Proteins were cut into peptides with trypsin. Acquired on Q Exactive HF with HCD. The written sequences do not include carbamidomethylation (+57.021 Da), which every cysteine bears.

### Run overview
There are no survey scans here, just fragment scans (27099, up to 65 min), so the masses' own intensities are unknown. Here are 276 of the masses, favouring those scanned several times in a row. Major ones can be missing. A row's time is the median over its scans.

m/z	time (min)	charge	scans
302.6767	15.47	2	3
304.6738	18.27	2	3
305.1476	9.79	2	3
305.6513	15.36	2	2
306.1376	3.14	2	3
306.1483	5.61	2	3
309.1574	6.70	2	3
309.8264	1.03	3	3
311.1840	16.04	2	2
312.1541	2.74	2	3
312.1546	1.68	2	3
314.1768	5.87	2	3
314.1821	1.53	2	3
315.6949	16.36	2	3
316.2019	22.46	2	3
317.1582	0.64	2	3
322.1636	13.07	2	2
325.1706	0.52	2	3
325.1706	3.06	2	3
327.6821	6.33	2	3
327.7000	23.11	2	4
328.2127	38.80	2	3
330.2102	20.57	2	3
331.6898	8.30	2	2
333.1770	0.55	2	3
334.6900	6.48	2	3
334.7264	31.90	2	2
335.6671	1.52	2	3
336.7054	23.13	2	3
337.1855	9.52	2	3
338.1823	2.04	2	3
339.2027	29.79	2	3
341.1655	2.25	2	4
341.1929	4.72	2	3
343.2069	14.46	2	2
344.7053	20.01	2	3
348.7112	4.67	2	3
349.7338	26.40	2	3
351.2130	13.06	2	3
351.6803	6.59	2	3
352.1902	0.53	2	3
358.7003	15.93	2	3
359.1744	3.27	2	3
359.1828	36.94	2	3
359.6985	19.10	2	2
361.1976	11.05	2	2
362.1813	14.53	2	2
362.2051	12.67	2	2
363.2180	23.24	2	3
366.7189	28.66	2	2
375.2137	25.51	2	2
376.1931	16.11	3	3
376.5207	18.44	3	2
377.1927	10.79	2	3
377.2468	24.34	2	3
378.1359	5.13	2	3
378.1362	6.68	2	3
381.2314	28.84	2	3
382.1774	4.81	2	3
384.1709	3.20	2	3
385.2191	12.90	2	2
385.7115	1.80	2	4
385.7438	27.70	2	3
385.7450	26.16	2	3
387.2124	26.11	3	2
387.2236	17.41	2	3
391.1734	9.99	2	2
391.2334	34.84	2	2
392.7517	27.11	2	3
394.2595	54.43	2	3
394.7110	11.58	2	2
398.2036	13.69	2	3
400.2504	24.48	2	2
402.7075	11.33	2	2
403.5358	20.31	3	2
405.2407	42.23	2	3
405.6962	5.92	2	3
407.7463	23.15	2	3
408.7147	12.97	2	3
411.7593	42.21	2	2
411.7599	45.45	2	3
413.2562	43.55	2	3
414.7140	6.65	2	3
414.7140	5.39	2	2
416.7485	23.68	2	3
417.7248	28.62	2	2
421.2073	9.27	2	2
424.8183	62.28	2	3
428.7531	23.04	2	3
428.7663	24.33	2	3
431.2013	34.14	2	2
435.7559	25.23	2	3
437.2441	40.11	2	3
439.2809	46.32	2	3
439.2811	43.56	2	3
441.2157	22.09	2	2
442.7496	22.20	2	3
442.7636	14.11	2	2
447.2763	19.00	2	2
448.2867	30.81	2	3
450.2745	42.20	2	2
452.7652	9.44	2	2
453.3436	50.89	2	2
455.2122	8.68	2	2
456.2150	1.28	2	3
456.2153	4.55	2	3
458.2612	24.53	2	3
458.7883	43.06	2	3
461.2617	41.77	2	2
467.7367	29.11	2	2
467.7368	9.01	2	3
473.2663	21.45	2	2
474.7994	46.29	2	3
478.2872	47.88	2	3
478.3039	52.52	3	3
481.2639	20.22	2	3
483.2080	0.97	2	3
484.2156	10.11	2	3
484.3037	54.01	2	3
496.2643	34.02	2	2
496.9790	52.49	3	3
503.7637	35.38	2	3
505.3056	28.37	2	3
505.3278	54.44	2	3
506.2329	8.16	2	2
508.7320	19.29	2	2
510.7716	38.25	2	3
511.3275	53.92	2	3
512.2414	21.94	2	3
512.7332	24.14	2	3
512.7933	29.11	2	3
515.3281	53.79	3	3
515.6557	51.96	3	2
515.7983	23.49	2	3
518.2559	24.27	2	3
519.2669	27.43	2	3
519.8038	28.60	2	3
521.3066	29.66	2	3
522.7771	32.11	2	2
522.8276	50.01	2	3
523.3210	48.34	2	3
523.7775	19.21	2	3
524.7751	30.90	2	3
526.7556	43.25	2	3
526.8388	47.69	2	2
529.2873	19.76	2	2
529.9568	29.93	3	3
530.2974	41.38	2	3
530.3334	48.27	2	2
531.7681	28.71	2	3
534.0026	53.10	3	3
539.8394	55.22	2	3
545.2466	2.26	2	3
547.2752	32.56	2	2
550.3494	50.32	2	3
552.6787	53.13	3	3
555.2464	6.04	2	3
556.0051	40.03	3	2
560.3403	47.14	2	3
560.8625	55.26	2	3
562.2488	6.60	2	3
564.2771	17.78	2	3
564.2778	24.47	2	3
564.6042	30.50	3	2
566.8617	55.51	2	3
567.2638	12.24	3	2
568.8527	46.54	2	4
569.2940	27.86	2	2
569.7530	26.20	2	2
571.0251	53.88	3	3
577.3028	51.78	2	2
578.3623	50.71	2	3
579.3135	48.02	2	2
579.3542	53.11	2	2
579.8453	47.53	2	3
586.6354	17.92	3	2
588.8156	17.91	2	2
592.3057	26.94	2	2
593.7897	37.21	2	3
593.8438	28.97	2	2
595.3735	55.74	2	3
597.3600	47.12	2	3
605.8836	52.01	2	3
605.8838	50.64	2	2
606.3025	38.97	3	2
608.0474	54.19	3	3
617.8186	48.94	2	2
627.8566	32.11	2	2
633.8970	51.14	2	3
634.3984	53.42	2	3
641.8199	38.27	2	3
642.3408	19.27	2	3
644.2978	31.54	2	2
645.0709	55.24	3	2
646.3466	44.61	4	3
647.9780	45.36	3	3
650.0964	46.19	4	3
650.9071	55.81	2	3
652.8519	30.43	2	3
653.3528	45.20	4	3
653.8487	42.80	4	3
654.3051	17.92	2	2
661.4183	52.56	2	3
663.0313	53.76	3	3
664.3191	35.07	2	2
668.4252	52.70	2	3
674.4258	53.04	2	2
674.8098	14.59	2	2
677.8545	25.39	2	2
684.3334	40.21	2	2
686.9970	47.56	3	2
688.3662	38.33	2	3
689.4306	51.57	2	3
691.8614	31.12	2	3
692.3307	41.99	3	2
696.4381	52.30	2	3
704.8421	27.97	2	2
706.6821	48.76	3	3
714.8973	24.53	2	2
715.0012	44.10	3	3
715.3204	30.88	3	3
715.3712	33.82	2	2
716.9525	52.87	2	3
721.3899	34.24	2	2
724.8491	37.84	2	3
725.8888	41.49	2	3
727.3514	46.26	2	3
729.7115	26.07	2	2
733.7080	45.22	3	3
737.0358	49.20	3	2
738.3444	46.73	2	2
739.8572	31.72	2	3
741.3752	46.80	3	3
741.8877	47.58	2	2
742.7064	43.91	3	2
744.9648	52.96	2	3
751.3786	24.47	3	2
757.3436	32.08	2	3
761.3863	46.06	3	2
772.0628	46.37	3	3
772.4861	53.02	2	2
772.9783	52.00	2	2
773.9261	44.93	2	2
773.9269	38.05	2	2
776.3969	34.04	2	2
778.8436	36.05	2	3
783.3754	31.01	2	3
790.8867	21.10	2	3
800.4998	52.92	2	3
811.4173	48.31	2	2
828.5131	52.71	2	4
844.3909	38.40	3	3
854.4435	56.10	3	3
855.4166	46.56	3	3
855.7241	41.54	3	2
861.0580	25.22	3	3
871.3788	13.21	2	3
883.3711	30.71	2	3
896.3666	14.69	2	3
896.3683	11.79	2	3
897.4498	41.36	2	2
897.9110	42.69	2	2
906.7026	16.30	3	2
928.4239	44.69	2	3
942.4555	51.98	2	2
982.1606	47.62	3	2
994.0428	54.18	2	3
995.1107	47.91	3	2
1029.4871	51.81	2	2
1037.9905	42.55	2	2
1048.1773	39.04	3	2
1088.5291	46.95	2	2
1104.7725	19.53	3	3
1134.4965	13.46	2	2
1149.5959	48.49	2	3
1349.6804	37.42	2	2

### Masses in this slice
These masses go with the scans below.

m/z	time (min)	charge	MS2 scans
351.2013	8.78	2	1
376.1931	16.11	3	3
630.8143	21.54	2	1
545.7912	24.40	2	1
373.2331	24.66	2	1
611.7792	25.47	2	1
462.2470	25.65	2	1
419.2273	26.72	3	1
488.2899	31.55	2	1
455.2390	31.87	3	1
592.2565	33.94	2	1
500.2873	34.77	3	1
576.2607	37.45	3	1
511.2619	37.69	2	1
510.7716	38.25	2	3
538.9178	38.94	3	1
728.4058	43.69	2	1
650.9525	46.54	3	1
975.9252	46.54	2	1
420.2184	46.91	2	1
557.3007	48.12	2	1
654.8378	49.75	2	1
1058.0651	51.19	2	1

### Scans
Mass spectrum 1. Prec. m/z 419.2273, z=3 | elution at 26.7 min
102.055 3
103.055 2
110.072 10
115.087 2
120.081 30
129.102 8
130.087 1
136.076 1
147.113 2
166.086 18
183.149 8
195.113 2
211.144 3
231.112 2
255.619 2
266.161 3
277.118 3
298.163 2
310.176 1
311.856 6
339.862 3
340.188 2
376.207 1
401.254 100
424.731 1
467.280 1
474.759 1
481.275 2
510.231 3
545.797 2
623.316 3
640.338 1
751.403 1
Explained peaks:
y1 166.086
b2 266.161
b4 510.231
b4^2 255.619
b5 623.316
b6 751.403
b6^2 376.207
b7^2 424.731
b8^2 481.275
b9^2 545.797
y2-H2O 277.118
PLE internal 340.188
immonium E 102.055
immonium H 110.072
immonium F 120.081
Candidate peptides:
- HKEDIKPLEF	secure, 99%

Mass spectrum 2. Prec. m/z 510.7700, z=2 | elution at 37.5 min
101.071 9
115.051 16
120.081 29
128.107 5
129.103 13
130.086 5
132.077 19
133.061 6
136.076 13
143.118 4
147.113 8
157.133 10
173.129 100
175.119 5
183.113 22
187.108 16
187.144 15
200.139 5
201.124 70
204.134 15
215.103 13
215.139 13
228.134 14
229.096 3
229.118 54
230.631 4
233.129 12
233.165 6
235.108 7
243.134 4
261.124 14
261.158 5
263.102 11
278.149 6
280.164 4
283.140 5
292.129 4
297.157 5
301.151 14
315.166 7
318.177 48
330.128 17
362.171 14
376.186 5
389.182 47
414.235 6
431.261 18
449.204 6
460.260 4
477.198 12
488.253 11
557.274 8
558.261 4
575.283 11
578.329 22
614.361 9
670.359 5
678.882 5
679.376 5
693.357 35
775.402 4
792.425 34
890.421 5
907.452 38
Explained peaks:
y1 147.113
y2 204.134
y3 318.177
y4 431.261
y5 578.329
y6 693.357
y7 792.425
y8 907.452
b2 229.118
y1-H2O 129.103
y1-NH3 130.086
y2-NH3 187.108
y3-NH3 301.151
y4-NH3 414.235
y7-NH3 775.402
y8-NH3 890.421
a2 201.124
IN-CO internal 200.139
DV internal 215.103
IN internal 228.134
FI-CO internal 233.165
DF-CO internal 235.108
FI internal 261.158
DF internal 263.102
DVD internal 330.128
VDF internal 362.171
DFI internal 376.186
DVDF internal 477.198
immonium F 120.081
Candidate peptides:
- IDVDFINGK	secure, 99%

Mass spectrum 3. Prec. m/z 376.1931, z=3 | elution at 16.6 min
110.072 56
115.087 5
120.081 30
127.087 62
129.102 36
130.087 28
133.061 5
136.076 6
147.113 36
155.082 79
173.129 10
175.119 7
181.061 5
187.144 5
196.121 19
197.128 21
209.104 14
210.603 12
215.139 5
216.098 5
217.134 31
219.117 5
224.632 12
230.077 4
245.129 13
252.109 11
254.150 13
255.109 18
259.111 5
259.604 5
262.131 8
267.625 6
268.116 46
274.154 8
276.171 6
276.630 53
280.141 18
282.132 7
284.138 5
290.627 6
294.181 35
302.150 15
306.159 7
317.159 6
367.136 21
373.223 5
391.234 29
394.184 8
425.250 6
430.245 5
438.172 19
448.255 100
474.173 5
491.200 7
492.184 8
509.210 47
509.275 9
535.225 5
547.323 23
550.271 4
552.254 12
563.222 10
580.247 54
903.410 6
Explained peaks:
y1 147.113
y2 294.181
y3 391.234
y3^2 196.121
y4 448.255
y4^2 224.632
y5 547.323
b3 280.141
b4 394.184
b5 509.210
b5^2 255.109
b6 580.247
b6^2 290.627
y1-H2O 129.102
y1-NH3 130.087
y2-H2O 276.171
y3-H2O 373.223
y4-H2O 430.245
b3-H2O 262.131
b5-H2O 491.200
b5-NH3 492.184
b6-NH3 563.222
a2 115.087
a6 552.254
GP-CO internal 127.087
GP internal 155.082
AH internal 209.104
PF-CO internal 217.134
ND internal 230.077
PF internal 245.129
HN internal 252.109
VGP internal 254.150
GPF internal 302.150
HND internal 367.136
AHND internal 438.172
immonium H 110.072
immonium F 120.081
Candidate peptides:
- AAHNDAVGPFK	secure, 99%

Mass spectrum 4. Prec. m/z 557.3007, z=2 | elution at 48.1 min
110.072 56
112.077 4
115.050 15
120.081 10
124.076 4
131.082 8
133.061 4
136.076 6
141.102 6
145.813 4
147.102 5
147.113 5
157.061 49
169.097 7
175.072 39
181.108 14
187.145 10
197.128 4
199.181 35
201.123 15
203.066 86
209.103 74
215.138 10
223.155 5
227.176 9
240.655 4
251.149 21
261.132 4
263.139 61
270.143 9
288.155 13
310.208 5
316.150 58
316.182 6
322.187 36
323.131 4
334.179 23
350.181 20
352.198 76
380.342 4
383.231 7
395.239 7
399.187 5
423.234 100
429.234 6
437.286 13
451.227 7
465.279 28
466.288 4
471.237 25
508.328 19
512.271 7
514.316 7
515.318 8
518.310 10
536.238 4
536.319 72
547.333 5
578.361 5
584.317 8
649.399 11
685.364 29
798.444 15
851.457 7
Explained peaks:
y2 263.139
y3 334.179
y4 471.237
y5 584.317
y6 685.364
y7 798.444
b2 203.066
b3 316.150
b4 429.234
b8 851.457
b5-H2O 512.271
a2 175.072
a3 288.155
LHA internal 322.187
TLH internal 352.198
TLHA internal 423.234
ITLH internal 465.279
immonium H 110.072
immonium F 120.081
Candidate peptides:
- SDIITLHAPF	secure, 99%

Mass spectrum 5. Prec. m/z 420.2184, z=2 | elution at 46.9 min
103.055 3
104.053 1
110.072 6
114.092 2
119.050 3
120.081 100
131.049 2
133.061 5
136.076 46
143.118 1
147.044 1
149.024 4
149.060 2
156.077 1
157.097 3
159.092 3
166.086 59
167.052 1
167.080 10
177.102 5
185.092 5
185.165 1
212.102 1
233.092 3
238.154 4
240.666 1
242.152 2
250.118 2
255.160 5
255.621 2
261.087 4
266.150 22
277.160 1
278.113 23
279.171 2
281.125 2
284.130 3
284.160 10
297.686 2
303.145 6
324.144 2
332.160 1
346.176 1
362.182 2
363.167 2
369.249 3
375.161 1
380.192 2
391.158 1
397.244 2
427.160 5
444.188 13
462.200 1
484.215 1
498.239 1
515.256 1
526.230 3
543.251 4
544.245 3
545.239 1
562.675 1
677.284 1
Explained peaks:
y1 166.086
y2 279.171
b2 278.113
b4 462.200
b2-NH3 261.087
b4-H2O 444.188
b5-H2O 543.251
b5-NH3 544.245
a2 250.118
PS-CO internal 157.097
PS-H2O internal 167.080
PS internal 185.092
NP internal 212.102
PSV-H2O internal 266.150
PSV internal 284.160
PSVI internal 397.244
immonium F 120.081
immonium Y 136.076
Candidate peptides:
- YNPSVIF	probable, 95%

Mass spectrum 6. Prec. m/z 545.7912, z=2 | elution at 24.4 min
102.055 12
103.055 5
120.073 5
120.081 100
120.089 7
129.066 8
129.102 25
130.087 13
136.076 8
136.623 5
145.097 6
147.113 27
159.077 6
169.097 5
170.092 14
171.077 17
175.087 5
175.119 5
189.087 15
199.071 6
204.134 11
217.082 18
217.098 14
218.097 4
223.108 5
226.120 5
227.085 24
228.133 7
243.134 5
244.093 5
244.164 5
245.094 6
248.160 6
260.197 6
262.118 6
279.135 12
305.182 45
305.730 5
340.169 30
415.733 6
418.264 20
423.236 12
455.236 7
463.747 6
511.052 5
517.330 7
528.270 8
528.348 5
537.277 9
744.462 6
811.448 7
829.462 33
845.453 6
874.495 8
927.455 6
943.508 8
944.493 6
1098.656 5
Explained peaks:
y1 147.113
y2 204.134
y3 305.182
y4 418.264
y5 517.330
y7 744.462
b2 217.082
y1-H2O 129.102
y1-NH3 130.087
b2-H2O 199.071
a2 189.087
immonium E 102.055
Candidate peptides:
- TDENLVLTGK selected as M+1	probable, 90%

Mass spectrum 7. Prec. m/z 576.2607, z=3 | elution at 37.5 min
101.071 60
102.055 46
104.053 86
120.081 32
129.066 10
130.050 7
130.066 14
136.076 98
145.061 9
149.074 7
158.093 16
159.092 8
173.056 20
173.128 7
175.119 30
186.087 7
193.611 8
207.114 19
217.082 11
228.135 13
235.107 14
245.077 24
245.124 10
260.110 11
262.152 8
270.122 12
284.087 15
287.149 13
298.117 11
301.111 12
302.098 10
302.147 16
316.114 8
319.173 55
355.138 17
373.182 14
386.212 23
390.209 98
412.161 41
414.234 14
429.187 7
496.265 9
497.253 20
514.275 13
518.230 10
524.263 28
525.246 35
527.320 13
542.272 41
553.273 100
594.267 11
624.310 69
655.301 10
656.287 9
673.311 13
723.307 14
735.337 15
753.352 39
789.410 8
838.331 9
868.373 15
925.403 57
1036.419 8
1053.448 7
Explained peaks:
y1 175.119
y2 262.152
y3 319.173
y4 390.209
y5 553.273
y6 624.310
y7 753.352
y8 868.373
y9 925.403
y10 1053.448
b4 429.187
b5 542.272
b6 673.311
y1-NH3 158.093
y2-NH3 245.124
y3-NH3 302.147
y4-NH3 373.182
y7-H2O 735.337
y10-H2O^2 518.230
b2-NH3 298.117
b3-NH3 355.138
b4-NH3 412.161
b5-H2O 524.263
b5-NH3 525.246
b6-H2O 655.301
b6-NH3 656.287
a1 101.071
a2 287.149
a5 514.275
AG internal 129.066
GS internal 145.061
GD internal 173.056
QG internal 186.087
AY-CO internal 207.114
DE-CO internal 217.082
GGL internal 228.135
AY internal 235.107
DE internal 245.077
GDE-H2O internal 284.087
QGD internal 301.111
GDE internal 302.098
DEA internal 316.114
immonium E 102.055
immonium M 104.053
immonium Y 136.076
immonium W 159.092
Candidate peptides:
- QWGGLMQGDEAYAGSR selected as M+1	secure, 99%

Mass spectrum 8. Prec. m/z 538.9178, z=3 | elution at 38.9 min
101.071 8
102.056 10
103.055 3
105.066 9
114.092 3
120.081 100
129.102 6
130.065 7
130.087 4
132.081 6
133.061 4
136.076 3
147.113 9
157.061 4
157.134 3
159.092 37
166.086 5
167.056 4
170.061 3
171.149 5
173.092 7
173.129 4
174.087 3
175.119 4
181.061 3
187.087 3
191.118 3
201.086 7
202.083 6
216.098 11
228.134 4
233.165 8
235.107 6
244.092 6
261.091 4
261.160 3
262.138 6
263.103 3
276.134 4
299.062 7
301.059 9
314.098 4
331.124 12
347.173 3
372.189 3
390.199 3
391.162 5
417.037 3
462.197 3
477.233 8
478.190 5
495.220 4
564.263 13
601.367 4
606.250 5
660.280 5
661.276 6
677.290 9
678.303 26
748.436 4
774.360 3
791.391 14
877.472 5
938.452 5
Explained peaks:
y1 147.113
y2 262.138
y3 390.199
y4 477.233
y5 564.263
y6 678.303
y7 791.391
y8 938.452
b2 216.098
b3 331.124
b4 478.190
b5 606.250
b6 677.290
y1-H2O 129.102
y1-NH3 130.087
y3-H2O 372.189
y3-NH3^2 187.087
y6-NH3 661.276
y7-NH3 774.360
b3-NH3 314.098
NS-CO internal 174.087
NS internal 202.083
LN internal 228.134
FL-CO internal 233.165
DF-CO internal 235.107
QD internal 244.092
FL internal 261.160
DF internal 263.103
FQ internal 276.134
FQA internal 347.173
QDF internal 391.162
DFQA internal 462.197
immonium Q 101.071
immonium F 120.081
Candidate peptides:
- SQDFQAFLNSSQDK	secure, 99%

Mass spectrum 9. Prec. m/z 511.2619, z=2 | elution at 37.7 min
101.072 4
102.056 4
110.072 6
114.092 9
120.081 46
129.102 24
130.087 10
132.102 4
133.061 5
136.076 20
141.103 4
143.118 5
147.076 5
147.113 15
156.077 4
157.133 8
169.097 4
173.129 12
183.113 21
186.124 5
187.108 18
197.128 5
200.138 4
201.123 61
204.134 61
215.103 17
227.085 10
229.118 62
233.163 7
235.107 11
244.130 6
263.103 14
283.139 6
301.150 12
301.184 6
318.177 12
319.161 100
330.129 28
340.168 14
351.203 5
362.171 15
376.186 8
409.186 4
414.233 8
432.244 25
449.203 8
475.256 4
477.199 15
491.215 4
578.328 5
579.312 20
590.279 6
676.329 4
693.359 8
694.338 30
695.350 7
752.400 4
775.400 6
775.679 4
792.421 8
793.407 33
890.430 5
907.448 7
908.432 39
Compared with scan 2, the neutral mass is about 0.98 Da heavier. The peaks in common include that scan's b2, y1 and y2. Shifted by that mass: that scan's y3 to 319.161, y4 to 432.244, y5 to 579.312, y6 to 694.338, y7 to 793.407.
Explained peaks:
y1 147.113
y2 204.134
y3 319.161
y4 432.244
y5 579.312
y6 694.338
y7 793.407
y8 908.432
b2 229.118
b5 590.279
y1-H2O 129.102
y1-NH3 130.087
y2-H2O 186.124
y2-NH3 187.108
y3-H2O 301.150
y4-H2O 414.233
y6-H2O 676.329
y7-H2O 775.400
y8-H2O 890.430
a2 201.123
DV internal 215.103
DF-CO internal 235.107
DF internal 263.103
DVD internal 330.129
VDF internal 362.171
DFI internal 376.186
VDFI internal 475.256
DVDF internal 477.199
DFIN[Deamidated] internal 491.215
immonium F 120.081
Candidate peptides:
- IDVDFIN[Deamidated]GK	secure, 98%

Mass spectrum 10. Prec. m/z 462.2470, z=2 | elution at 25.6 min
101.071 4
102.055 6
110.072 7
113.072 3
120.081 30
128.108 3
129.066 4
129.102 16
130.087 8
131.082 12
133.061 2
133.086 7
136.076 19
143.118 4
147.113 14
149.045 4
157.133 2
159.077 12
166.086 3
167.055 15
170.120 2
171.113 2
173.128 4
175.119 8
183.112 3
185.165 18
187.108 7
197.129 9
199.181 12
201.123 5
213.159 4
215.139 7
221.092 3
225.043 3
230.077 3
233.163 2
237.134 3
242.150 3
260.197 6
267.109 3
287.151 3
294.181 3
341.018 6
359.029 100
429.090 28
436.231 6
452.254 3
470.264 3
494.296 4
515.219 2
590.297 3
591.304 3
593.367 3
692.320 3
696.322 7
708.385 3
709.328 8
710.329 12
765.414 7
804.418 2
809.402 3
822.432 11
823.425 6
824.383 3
Explained peaks:
y1 147.113
y2 260.197
y4 494.296
y5 593.367
y6 708.385
y7 765.414
y8 822.432
b2 159.077
y1-H2O 129.102
y1-NH3 130.087
y8-H2O 804.418
a2 131.082
GGD internal 230.077
immonium F 120.081
Candidate peptides:
- TGGDVSFIK	secure, 99%

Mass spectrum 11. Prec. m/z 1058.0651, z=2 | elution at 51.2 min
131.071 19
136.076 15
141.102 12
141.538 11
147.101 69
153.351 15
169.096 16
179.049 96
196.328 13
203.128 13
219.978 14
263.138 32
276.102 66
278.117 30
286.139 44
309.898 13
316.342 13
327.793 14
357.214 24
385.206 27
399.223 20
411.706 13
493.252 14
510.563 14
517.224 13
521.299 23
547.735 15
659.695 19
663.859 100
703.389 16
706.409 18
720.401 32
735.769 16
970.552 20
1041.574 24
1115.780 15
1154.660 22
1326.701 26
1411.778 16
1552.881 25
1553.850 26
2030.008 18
Explained peaks:
y1 179.049
y2 278.117
b5 493.252
b7 703.389
b10 970.552
b11 1041.574
b11^2 521.299
b12 1154.660
b14 1326.701
b14^2 663.859
b15^2 720.401
b16 1552.881
LGD internal 286.139
GLDV internal 385.206
LGDL internal 399.223
Candidate peptides:
- LGANHPIGPLALGDLIGLDVC	secure, 99%

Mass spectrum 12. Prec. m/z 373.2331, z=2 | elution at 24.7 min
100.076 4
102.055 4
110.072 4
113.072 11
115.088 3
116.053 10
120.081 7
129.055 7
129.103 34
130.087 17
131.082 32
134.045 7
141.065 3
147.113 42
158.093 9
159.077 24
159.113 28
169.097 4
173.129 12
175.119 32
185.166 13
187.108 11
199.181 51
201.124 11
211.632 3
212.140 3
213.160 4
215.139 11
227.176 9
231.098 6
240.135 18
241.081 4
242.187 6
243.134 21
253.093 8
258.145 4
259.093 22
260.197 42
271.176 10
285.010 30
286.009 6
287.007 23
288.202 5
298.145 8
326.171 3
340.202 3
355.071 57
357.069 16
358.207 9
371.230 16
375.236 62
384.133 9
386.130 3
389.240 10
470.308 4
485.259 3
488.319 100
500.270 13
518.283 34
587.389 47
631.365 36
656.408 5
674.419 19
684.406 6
Explained peaks:
y1 175.119
y2 288.202
y3 375.236
y4 488.319
y5 587.389
y6 674.419
b2 159.077
b3 258.145
b4 371.230
y1-NH3 158.093
y2-NH3 271.176
y3-NH3 358.207
y4-H2O 470.308
y6-H2O 656.408
b2-H2O 141.065
b3-H2O 240.135
a2 131.082
Candidate peptides:
- ASVLSIR	secure, 99%

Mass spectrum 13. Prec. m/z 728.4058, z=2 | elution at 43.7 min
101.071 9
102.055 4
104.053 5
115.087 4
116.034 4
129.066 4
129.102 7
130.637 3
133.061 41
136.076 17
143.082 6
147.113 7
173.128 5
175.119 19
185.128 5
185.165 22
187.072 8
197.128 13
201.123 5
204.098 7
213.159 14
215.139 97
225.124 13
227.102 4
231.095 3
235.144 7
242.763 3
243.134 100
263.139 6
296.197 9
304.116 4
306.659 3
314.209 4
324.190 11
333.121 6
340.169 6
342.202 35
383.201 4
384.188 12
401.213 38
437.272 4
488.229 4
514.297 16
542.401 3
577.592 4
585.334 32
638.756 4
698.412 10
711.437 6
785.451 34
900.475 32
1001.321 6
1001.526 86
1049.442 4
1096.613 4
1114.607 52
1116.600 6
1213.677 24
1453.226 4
Explained peaks:
y1 175.119
y3 401.213
y4 514.297
y5 585.334
y6 698.412
y7 785.451
y8 900.475
y9 1001.526
y10 1114.607
y11 1213.677
b2 243.134
b3 342.202
y3-H2O 383.201
y3-NH3 384.188
b2-H2O 225.124
b3-H2O 324.190
b4-H2O 437.272
a1 102.055
a2 215.139
a3 314.209
SI-CO internal 173.128
IA internal 185.128
IV-CO internal 185.165
SI internal 201.123
IV internal 213.159
PE internal 227.102
Candidate peptides:
- EIVITDSIALPER	secure, 99%

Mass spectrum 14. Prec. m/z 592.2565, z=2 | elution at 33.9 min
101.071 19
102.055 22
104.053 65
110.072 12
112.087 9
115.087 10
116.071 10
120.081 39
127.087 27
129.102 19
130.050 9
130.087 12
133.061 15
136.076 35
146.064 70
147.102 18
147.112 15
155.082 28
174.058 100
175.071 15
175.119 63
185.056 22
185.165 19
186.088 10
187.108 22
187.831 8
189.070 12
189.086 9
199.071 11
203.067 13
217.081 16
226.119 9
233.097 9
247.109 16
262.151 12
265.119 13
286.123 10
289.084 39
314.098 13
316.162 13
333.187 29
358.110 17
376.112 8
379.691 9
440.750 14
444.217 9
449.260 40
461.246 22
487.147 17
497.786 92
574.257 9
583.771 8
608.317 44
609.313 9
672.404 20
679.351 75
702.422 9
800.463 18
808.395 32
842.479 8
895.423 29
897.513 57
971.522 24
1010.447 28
Explained peaks:
y1 175.119
y3 333.187
y4 461.246
y5 608.317
y6 679.351
y7 808.395
y8 895.423
y9 1010.447
b1 174.058
b2 289.084
b3 376.112
y3-NH3 316.162
y4-NH3 444.217
b3-H2O 358.110
b4-H2O 487.147
a1 146.064
DS-CO internal 175.071
DS-H2O internal 185.056
SE-CO internal 189.086
SE-H2O internal 199.071
DS internal 203.067
SE internal 217.081
immonium Q 101.071
immonium E 102.055
immonium M 104.053
immonium R-NH3 112.087
immonium F 120.081
Candidate peptides:
- [Acetyl]-MDSEAFQSAR	secure, 99%

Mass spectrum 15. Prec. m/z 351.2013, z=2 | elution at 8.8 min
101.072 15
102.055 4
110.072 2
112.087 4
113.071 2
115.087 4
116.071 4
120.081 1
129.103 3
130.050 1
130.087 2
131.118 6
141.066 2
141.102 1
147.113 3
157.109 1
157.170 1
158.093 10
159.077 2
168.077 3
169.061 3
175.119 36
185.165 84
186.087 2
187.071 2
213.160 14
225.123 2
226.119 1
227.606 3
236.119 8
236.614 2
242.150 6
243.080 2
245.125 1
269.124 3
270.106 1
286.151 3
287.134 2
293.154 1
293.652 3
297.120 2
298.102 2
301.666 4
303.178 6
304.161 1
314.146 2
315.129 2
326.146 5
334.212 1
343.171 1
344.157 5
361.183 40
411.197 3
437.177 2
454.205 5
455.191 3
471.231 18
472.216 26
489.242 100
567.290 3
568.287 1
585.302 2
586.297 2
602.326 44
Explained peaks:
y1 175.119
y2 304.161
y3 361.183
y5 489.242
y5^2 245.125
y6 602.326
y6^2 301.666
b2 213.160
y1-H2O 157.109
y1-NH3 158.093
y2-H2O 286.151
y2-NH3 287.134
y3-H2O 343.171
y3-NH3 344.157
y5-H2O 471.231
y5-NH3 472.216
y5-H2O^2 236.119
y5-NH3^2 236.614
y6-NH3 585.302
y6-NH3^2 293.154
a2 185.165
GE-CO internal 159.077
GE-H2O internal 169.061
AGG internal 186.087
GE internal 187.071
IAG internal 242.150
AGGE internal 315.129
immonium E 102.055
immonium R-NH3 112.087
Candidate peptides:
- VIAGGER	probable, 95%

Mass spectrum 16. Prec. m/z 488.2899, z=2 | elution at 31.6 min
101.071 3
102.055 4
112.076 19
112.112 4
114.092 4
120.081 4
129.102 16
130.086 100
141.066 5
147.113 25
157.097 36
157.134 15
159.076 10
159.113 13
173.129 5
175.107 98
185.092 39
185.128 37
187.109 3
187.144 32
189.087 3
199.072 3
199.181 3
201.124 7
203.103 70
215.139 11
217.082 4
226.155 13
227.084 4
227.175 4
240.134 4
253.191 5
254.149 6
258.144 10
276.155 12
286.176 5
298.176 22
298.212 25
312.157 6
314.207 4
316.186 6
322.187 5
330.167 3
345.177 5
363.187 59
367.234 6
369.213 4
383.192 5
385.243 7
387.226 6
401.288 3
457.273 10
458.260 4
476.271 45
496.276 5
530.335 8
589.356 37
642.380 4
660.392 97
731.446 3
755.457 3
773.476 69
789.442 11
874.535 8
Explained peaks:
y1 147.113
y2 276.155
y3 363.187
y4 476.271
y5 589.356
y6 660.392
y7 773.476
b2 203.103
b3 316.186
b4 387.226
y1-H2O 129.102
y1-NH3 130.086
y2-H2O 258.144
y3-H2O 345.177
y4-H2O 458.260
y5-H2O^2 286.176
y6-H2O 642.380
y6-NH3^2 322.187
b2-H2O 185.092
b3-H2O 298.176
b4-H2O 369.213
a2 175.107
IA-CO internal 157.134
LS-CO internal 173.129
IA internal 185.128
TI-CO internal 187.144
SE-CO internal 189.087
SE-H2O internal 199.072
IL-CO internal 199.181
LS internal 201.124
TI internal 215.139
SE internal 217.082
IL internal 227.175
IAI internal 298.212
LSE-H2O internal 312.157
ILS internal 314.207
LSE internal 330.167
AILS internal 385.243
immonium E 102.055
Candidate peptides:
- TTIAILSEK	secure, 99%

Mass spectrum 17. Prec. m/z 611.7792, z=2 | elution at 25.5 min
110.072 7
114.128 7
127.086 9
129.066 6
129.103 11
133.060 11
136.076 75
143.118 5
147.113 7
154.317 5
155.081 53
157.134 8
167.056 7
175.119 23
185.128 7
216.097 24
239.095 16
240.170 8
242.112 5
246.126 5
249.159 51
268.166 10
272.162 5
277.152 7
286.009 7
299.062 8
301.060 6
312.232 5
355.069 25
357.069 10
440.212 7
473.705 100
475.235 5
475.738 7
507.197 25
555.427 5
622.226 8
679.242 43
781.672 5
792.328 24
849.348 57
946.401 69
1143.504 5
Explained peaks:
y1 175.119
y4 507.197
y5 622.226
y6 679.242
y7 792.328
y8 849.348
y9 946.401
y9^2 473.705
b2 277.152
a2 249.159
PG-CO internal 127.086
PG internal 155.081
PGL internal 268.166
PGLGD internal 440.212
immonium Y 136.076
Candidate peptides:
- IYPGLGDCGDR	secure, 99%

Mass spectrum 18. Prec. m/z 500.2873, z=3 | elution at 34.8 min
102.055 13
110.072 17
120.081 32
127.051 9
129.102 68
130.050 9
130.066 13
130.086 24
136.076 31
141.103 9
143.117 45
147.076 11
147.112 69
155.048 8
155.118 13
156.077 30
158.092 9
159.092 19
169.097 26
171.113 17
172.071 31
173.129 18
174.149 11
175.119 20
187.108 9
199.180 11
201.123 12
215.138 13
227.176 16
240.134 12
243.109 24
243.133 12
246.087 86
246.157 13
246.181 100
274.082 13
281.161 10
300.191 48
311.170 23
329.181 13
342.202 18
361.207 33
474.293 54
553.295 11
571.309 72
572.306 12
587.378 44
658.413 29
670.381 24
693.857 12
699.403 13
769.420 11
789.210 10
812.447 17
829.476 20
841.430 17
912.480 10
Explained peaks:
y1 147.112
y2 246.181
y3 361.207
y4 474.293
y5 587.378
y6 658.413
y8 829.476
b5 571.309
b6 670.381
b8 841.430
b9 912.480
y1-H2O 129.102
y1-NH3 130.086
y8-NH3 812.447
b2-H2O 240.134
b5-H2O 553.295
GNA internal 243.109
LID internal 342.202
immonium E 102.055
Candidate peptides:
- KELEAVGNALIDVK	secure, 99%

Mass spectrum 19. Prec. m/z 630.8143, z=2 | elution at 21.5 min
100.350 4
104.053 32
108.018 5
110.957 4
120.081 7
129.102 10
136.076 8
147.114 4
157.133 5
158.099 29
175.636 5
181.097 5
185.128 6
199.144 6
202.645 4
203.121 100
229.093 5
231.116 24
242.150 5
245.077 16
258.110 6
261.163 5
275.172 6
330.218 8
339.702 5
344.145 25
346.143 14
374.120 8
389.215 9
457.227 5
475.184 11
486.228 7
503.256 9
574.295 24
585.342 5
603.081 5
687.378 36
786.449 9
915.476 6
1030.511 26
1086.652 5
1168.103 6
Explained peaks:
y1 147.114
y2 275.172
y3 389.215
y4 503.256
y5 574.295
y6 687.378
y7 786.449
y9 1030.511
b2 231.116
b3 346.143
b4 475.184
y1-H2O 129.102
y4-NH3 486.228
a2 203.121
LA-CO internal 157.133
LA internal 185.128
NN internal 229.093
DE internal 245.077
VDE internal 344.145
DEVL internal 457.227
immonium M 104.053
Candidate peptides:
- MVDEVLANNQK	secure, 99%

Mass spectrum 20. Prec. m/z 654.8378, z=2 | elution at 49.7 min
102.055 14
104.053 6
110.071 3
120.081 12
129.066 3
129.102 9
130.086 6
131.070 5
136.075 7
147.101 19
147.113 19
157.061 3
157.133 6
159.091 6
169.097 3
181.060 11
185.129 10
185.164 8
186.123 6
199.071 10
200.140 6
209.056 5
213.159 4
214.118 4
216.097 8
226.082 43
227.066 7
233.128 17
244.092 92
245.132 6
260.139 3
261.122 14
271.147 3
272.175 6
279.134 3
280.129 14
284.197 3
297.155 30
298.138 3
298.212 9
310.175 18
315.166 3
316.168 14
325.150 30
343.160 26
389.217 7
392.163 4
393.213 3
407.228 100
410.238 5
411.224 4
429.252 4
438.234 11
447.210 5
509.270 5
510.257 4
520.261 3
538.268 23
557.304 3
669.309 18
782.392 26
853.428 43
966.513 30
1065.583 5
Explained peaks:
y1 147.113
y2 310.175
y3 407.228
y4 538.268
y5 669.309
y6 782.392
y7 853.428
y8 966.513
y9 1065.583
b2 244.092
b3 343.160
y1-H2O 129.102
y1-NH3 130.086
y3-H2O 389.217
y4-H2O 520.261
b2-H2O 226.082
b2-NH3 227.066
b3-H2O 325.150
b4-H2O 438.234
b5-H2O 509.270
b5-NH3 510.257
a1 102.055
a2 216.097
a3 315.166
LA-CO internal 157.133
LA internal 185.129
VL-CO internal 185.164
NV-CO internal 186.123
VL internal 213.159
NV internal 214.118
PY-CO internal 233.128
IM internal 245.132
PY internal 261.122
VLA internal 284.197
LAI internal 298.212
AIM internal 316.168
MPY internal 392.163
LAIM internal 429.252
AIMM internal 447.210
immonium M 104.053
immonium Y 136.075
Candidate peptides:
- ENVLAIMMPYK	secure, 99%

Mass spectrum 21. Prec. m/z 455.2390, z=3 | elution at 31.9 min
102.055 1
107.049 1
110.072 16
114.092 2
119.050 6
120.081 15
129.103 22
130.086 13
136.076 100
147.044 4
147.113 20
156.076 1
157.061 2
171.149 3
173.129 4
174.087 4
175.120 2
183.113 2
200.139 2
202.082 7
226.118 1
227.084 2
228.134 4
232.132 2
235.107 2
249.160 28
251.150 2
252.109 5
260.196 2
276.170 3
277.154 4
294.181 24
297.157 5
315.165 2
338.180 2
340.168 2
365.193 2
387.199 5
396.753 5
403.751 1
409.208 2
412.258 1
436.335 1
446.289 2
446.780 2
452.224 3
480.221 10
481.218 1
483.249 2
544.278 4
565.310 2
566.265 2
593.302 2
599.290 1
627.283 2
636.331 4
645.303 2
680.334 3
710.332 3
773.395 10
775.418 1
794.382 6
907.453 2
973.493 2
Explained peaks:
y1 147.113
y2 294.181
y3 409.208
y5 636.331
y6 773.395
y6^2 387.199
y9^2 544.278
b2 277.154
y1-H2O 129.103
y1-NH3 130.086
y2-H2O 276.170
a2 249.160
NS-CO internal 174.087
IN-CO internal 200.139
NS internal 202.082
IN internal 228.134
IH internal 251.150
HN internal 252.109
INS-H2O internal 297.157
INS internal 315.165
SIH internal 338.180
IHN internal 365.193
NSIH internal 452.224
HNLD internal 480.221
immonium H 110.072
immonium F 120.081
immonium Y 136.076
Candidate peptides:
- YINSIHNLDFK	secure, 99%

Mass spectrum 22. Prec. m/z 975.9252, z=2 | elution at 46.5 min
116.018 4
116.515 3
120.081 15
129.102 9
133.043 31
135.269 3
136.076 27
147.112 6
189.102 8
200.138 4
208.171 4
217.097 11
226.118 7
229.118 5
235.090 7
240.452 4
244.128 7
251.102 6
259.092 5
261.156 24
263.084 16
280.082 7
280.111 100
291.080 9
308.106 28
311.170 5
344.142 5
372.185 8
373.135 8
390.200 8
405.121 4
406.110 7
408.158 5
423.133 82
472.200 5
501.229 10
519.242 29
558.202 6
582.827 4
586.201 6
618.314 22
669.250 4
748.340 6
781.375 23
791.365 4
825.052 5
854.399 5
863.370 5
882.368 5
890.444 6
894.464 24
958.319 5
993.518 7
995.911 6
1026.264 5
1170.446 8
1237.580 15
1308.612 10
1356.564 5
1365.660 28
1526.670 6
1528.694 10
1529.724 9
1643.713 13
Explained peaks:
y1 147.112
y2 261.156
y3 390.200
y4 519.242
y5 618.314
y6 781.375
y7 894.464
y8 993.518
y10 1237.580
y11 1308.612
y12 1365.660
y13 1528.694
y14 1643.713
b2 308.106
b3 423.133
b4 586.201
b8 958.319
y1-H2O 129.102
y2-NH3 244.128
y3-H2O 372.185
y4-H2O 501.229
b3-H2O 405.121
a1 133.043
a2 280.111
a4 558.202
EV internal 229.118
EE internal 259.092
EEN internal 373.135
immonium F 120.081
immonium Y 136.076
Candidate peptides:
- CFDYGADEVLYVEENK	secure, 99%

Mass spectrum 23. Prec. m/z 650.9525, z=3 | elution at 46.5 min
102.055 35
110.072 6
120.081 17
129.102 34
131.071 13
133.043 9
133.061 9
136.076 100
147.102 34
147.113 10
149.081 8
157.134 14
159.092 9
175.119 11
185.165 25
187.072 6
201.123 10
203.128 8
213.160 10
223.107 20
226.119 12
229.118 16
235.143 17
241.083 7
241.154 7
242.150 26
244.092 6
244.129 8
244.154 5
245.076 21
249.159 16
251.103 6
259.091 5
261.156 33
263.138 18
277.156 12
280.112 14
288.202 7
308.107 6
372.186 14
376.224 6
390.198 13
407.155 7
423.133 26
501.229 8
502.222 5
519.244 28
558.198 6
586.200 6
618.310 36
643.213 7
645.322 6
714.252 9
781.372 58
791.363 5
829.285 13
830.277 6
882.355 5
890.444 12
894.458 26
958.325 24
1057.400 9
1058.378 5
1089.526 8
Same neutral mass as scan 22, in a different charge state and at about the same time. Shared peaks include that scan's b8, y1, y2, y3, y4, y5, y6 and y7.
Explained peaks:
y1 147.113
y2 261.156
y3 390.198
y4 519.244
y5 618.310
y6 781.372
y7 894.458
b2 308.107
b3 423.133
b4 586.200
b5 643.213
b6 714.252
b7 829.285
b8 958.325
b9 1057.400
y1-H2O 129.102
y2-NH3 244.129
y3-H2O 372.186
y4-H2O 501.229
y4-NH3 502.222
a1 133.043
a2 280.112
a4 558.198
VL-CO internal 185.165
AD internal 187.072
EV-CO internal 201.123
VL internal 213.160
EV internal 229.118
YV-CO internal 235.143
EE-H2O internal 241.083
EN internal 244.092
DE internal 245.076
LY-CO internal 249.159
EE internal 259.091
YV internal 263.138
LY internal 277.156
VLY internal 376.224
DYGA internal 407.155
immonium E 102.055
immonium F 120.081
immonium Y 136.076
Candidate peptides:
- CFDYGADEVLYVEENK	secure, 99%

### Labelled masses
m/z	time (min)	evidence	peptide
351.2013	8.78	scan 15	VIAGGER
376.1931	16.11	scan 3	AAHNDAVGPFK
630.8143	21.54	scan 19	MVDEVLANNQK
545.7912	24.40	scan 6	TDENLVLTGK selected as M+1
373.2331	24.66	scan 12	ASVLSIR
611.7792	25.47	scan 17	IYPGLGDCGDR
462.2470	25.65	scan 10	TGGDVSFIK
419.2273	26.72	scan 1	HKEDIKPLEF
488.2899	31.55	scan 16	TTIAILSEK
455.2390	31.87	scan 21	YINSIHNLDFK
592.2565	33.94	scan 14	[Acetyl]-MDSEAFQSAR
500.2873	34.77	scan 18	KELEAVGNALIDVK
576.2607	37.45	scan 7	QWGGLMQGDEAYAGSR selected as M+1
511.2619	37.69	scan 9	IDVDFIN[Deamidated]GK
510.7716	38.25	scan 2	IDVDFINGK
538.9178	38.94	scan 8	SQDFQAFLNSSQDK
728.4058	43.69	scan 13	EIVITDSIALPER
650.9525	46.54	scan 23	CFDYGADEVLYVEENK
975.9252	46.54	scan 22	CFDYGADEVLYVEENK
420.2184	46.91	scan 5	YNPSVIF
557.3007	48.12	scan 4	SDIITLHAPF
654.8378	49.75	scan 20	ENVLAIMMPYK
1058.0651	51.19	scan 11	LGANHPIGPLALGDLIGLDVC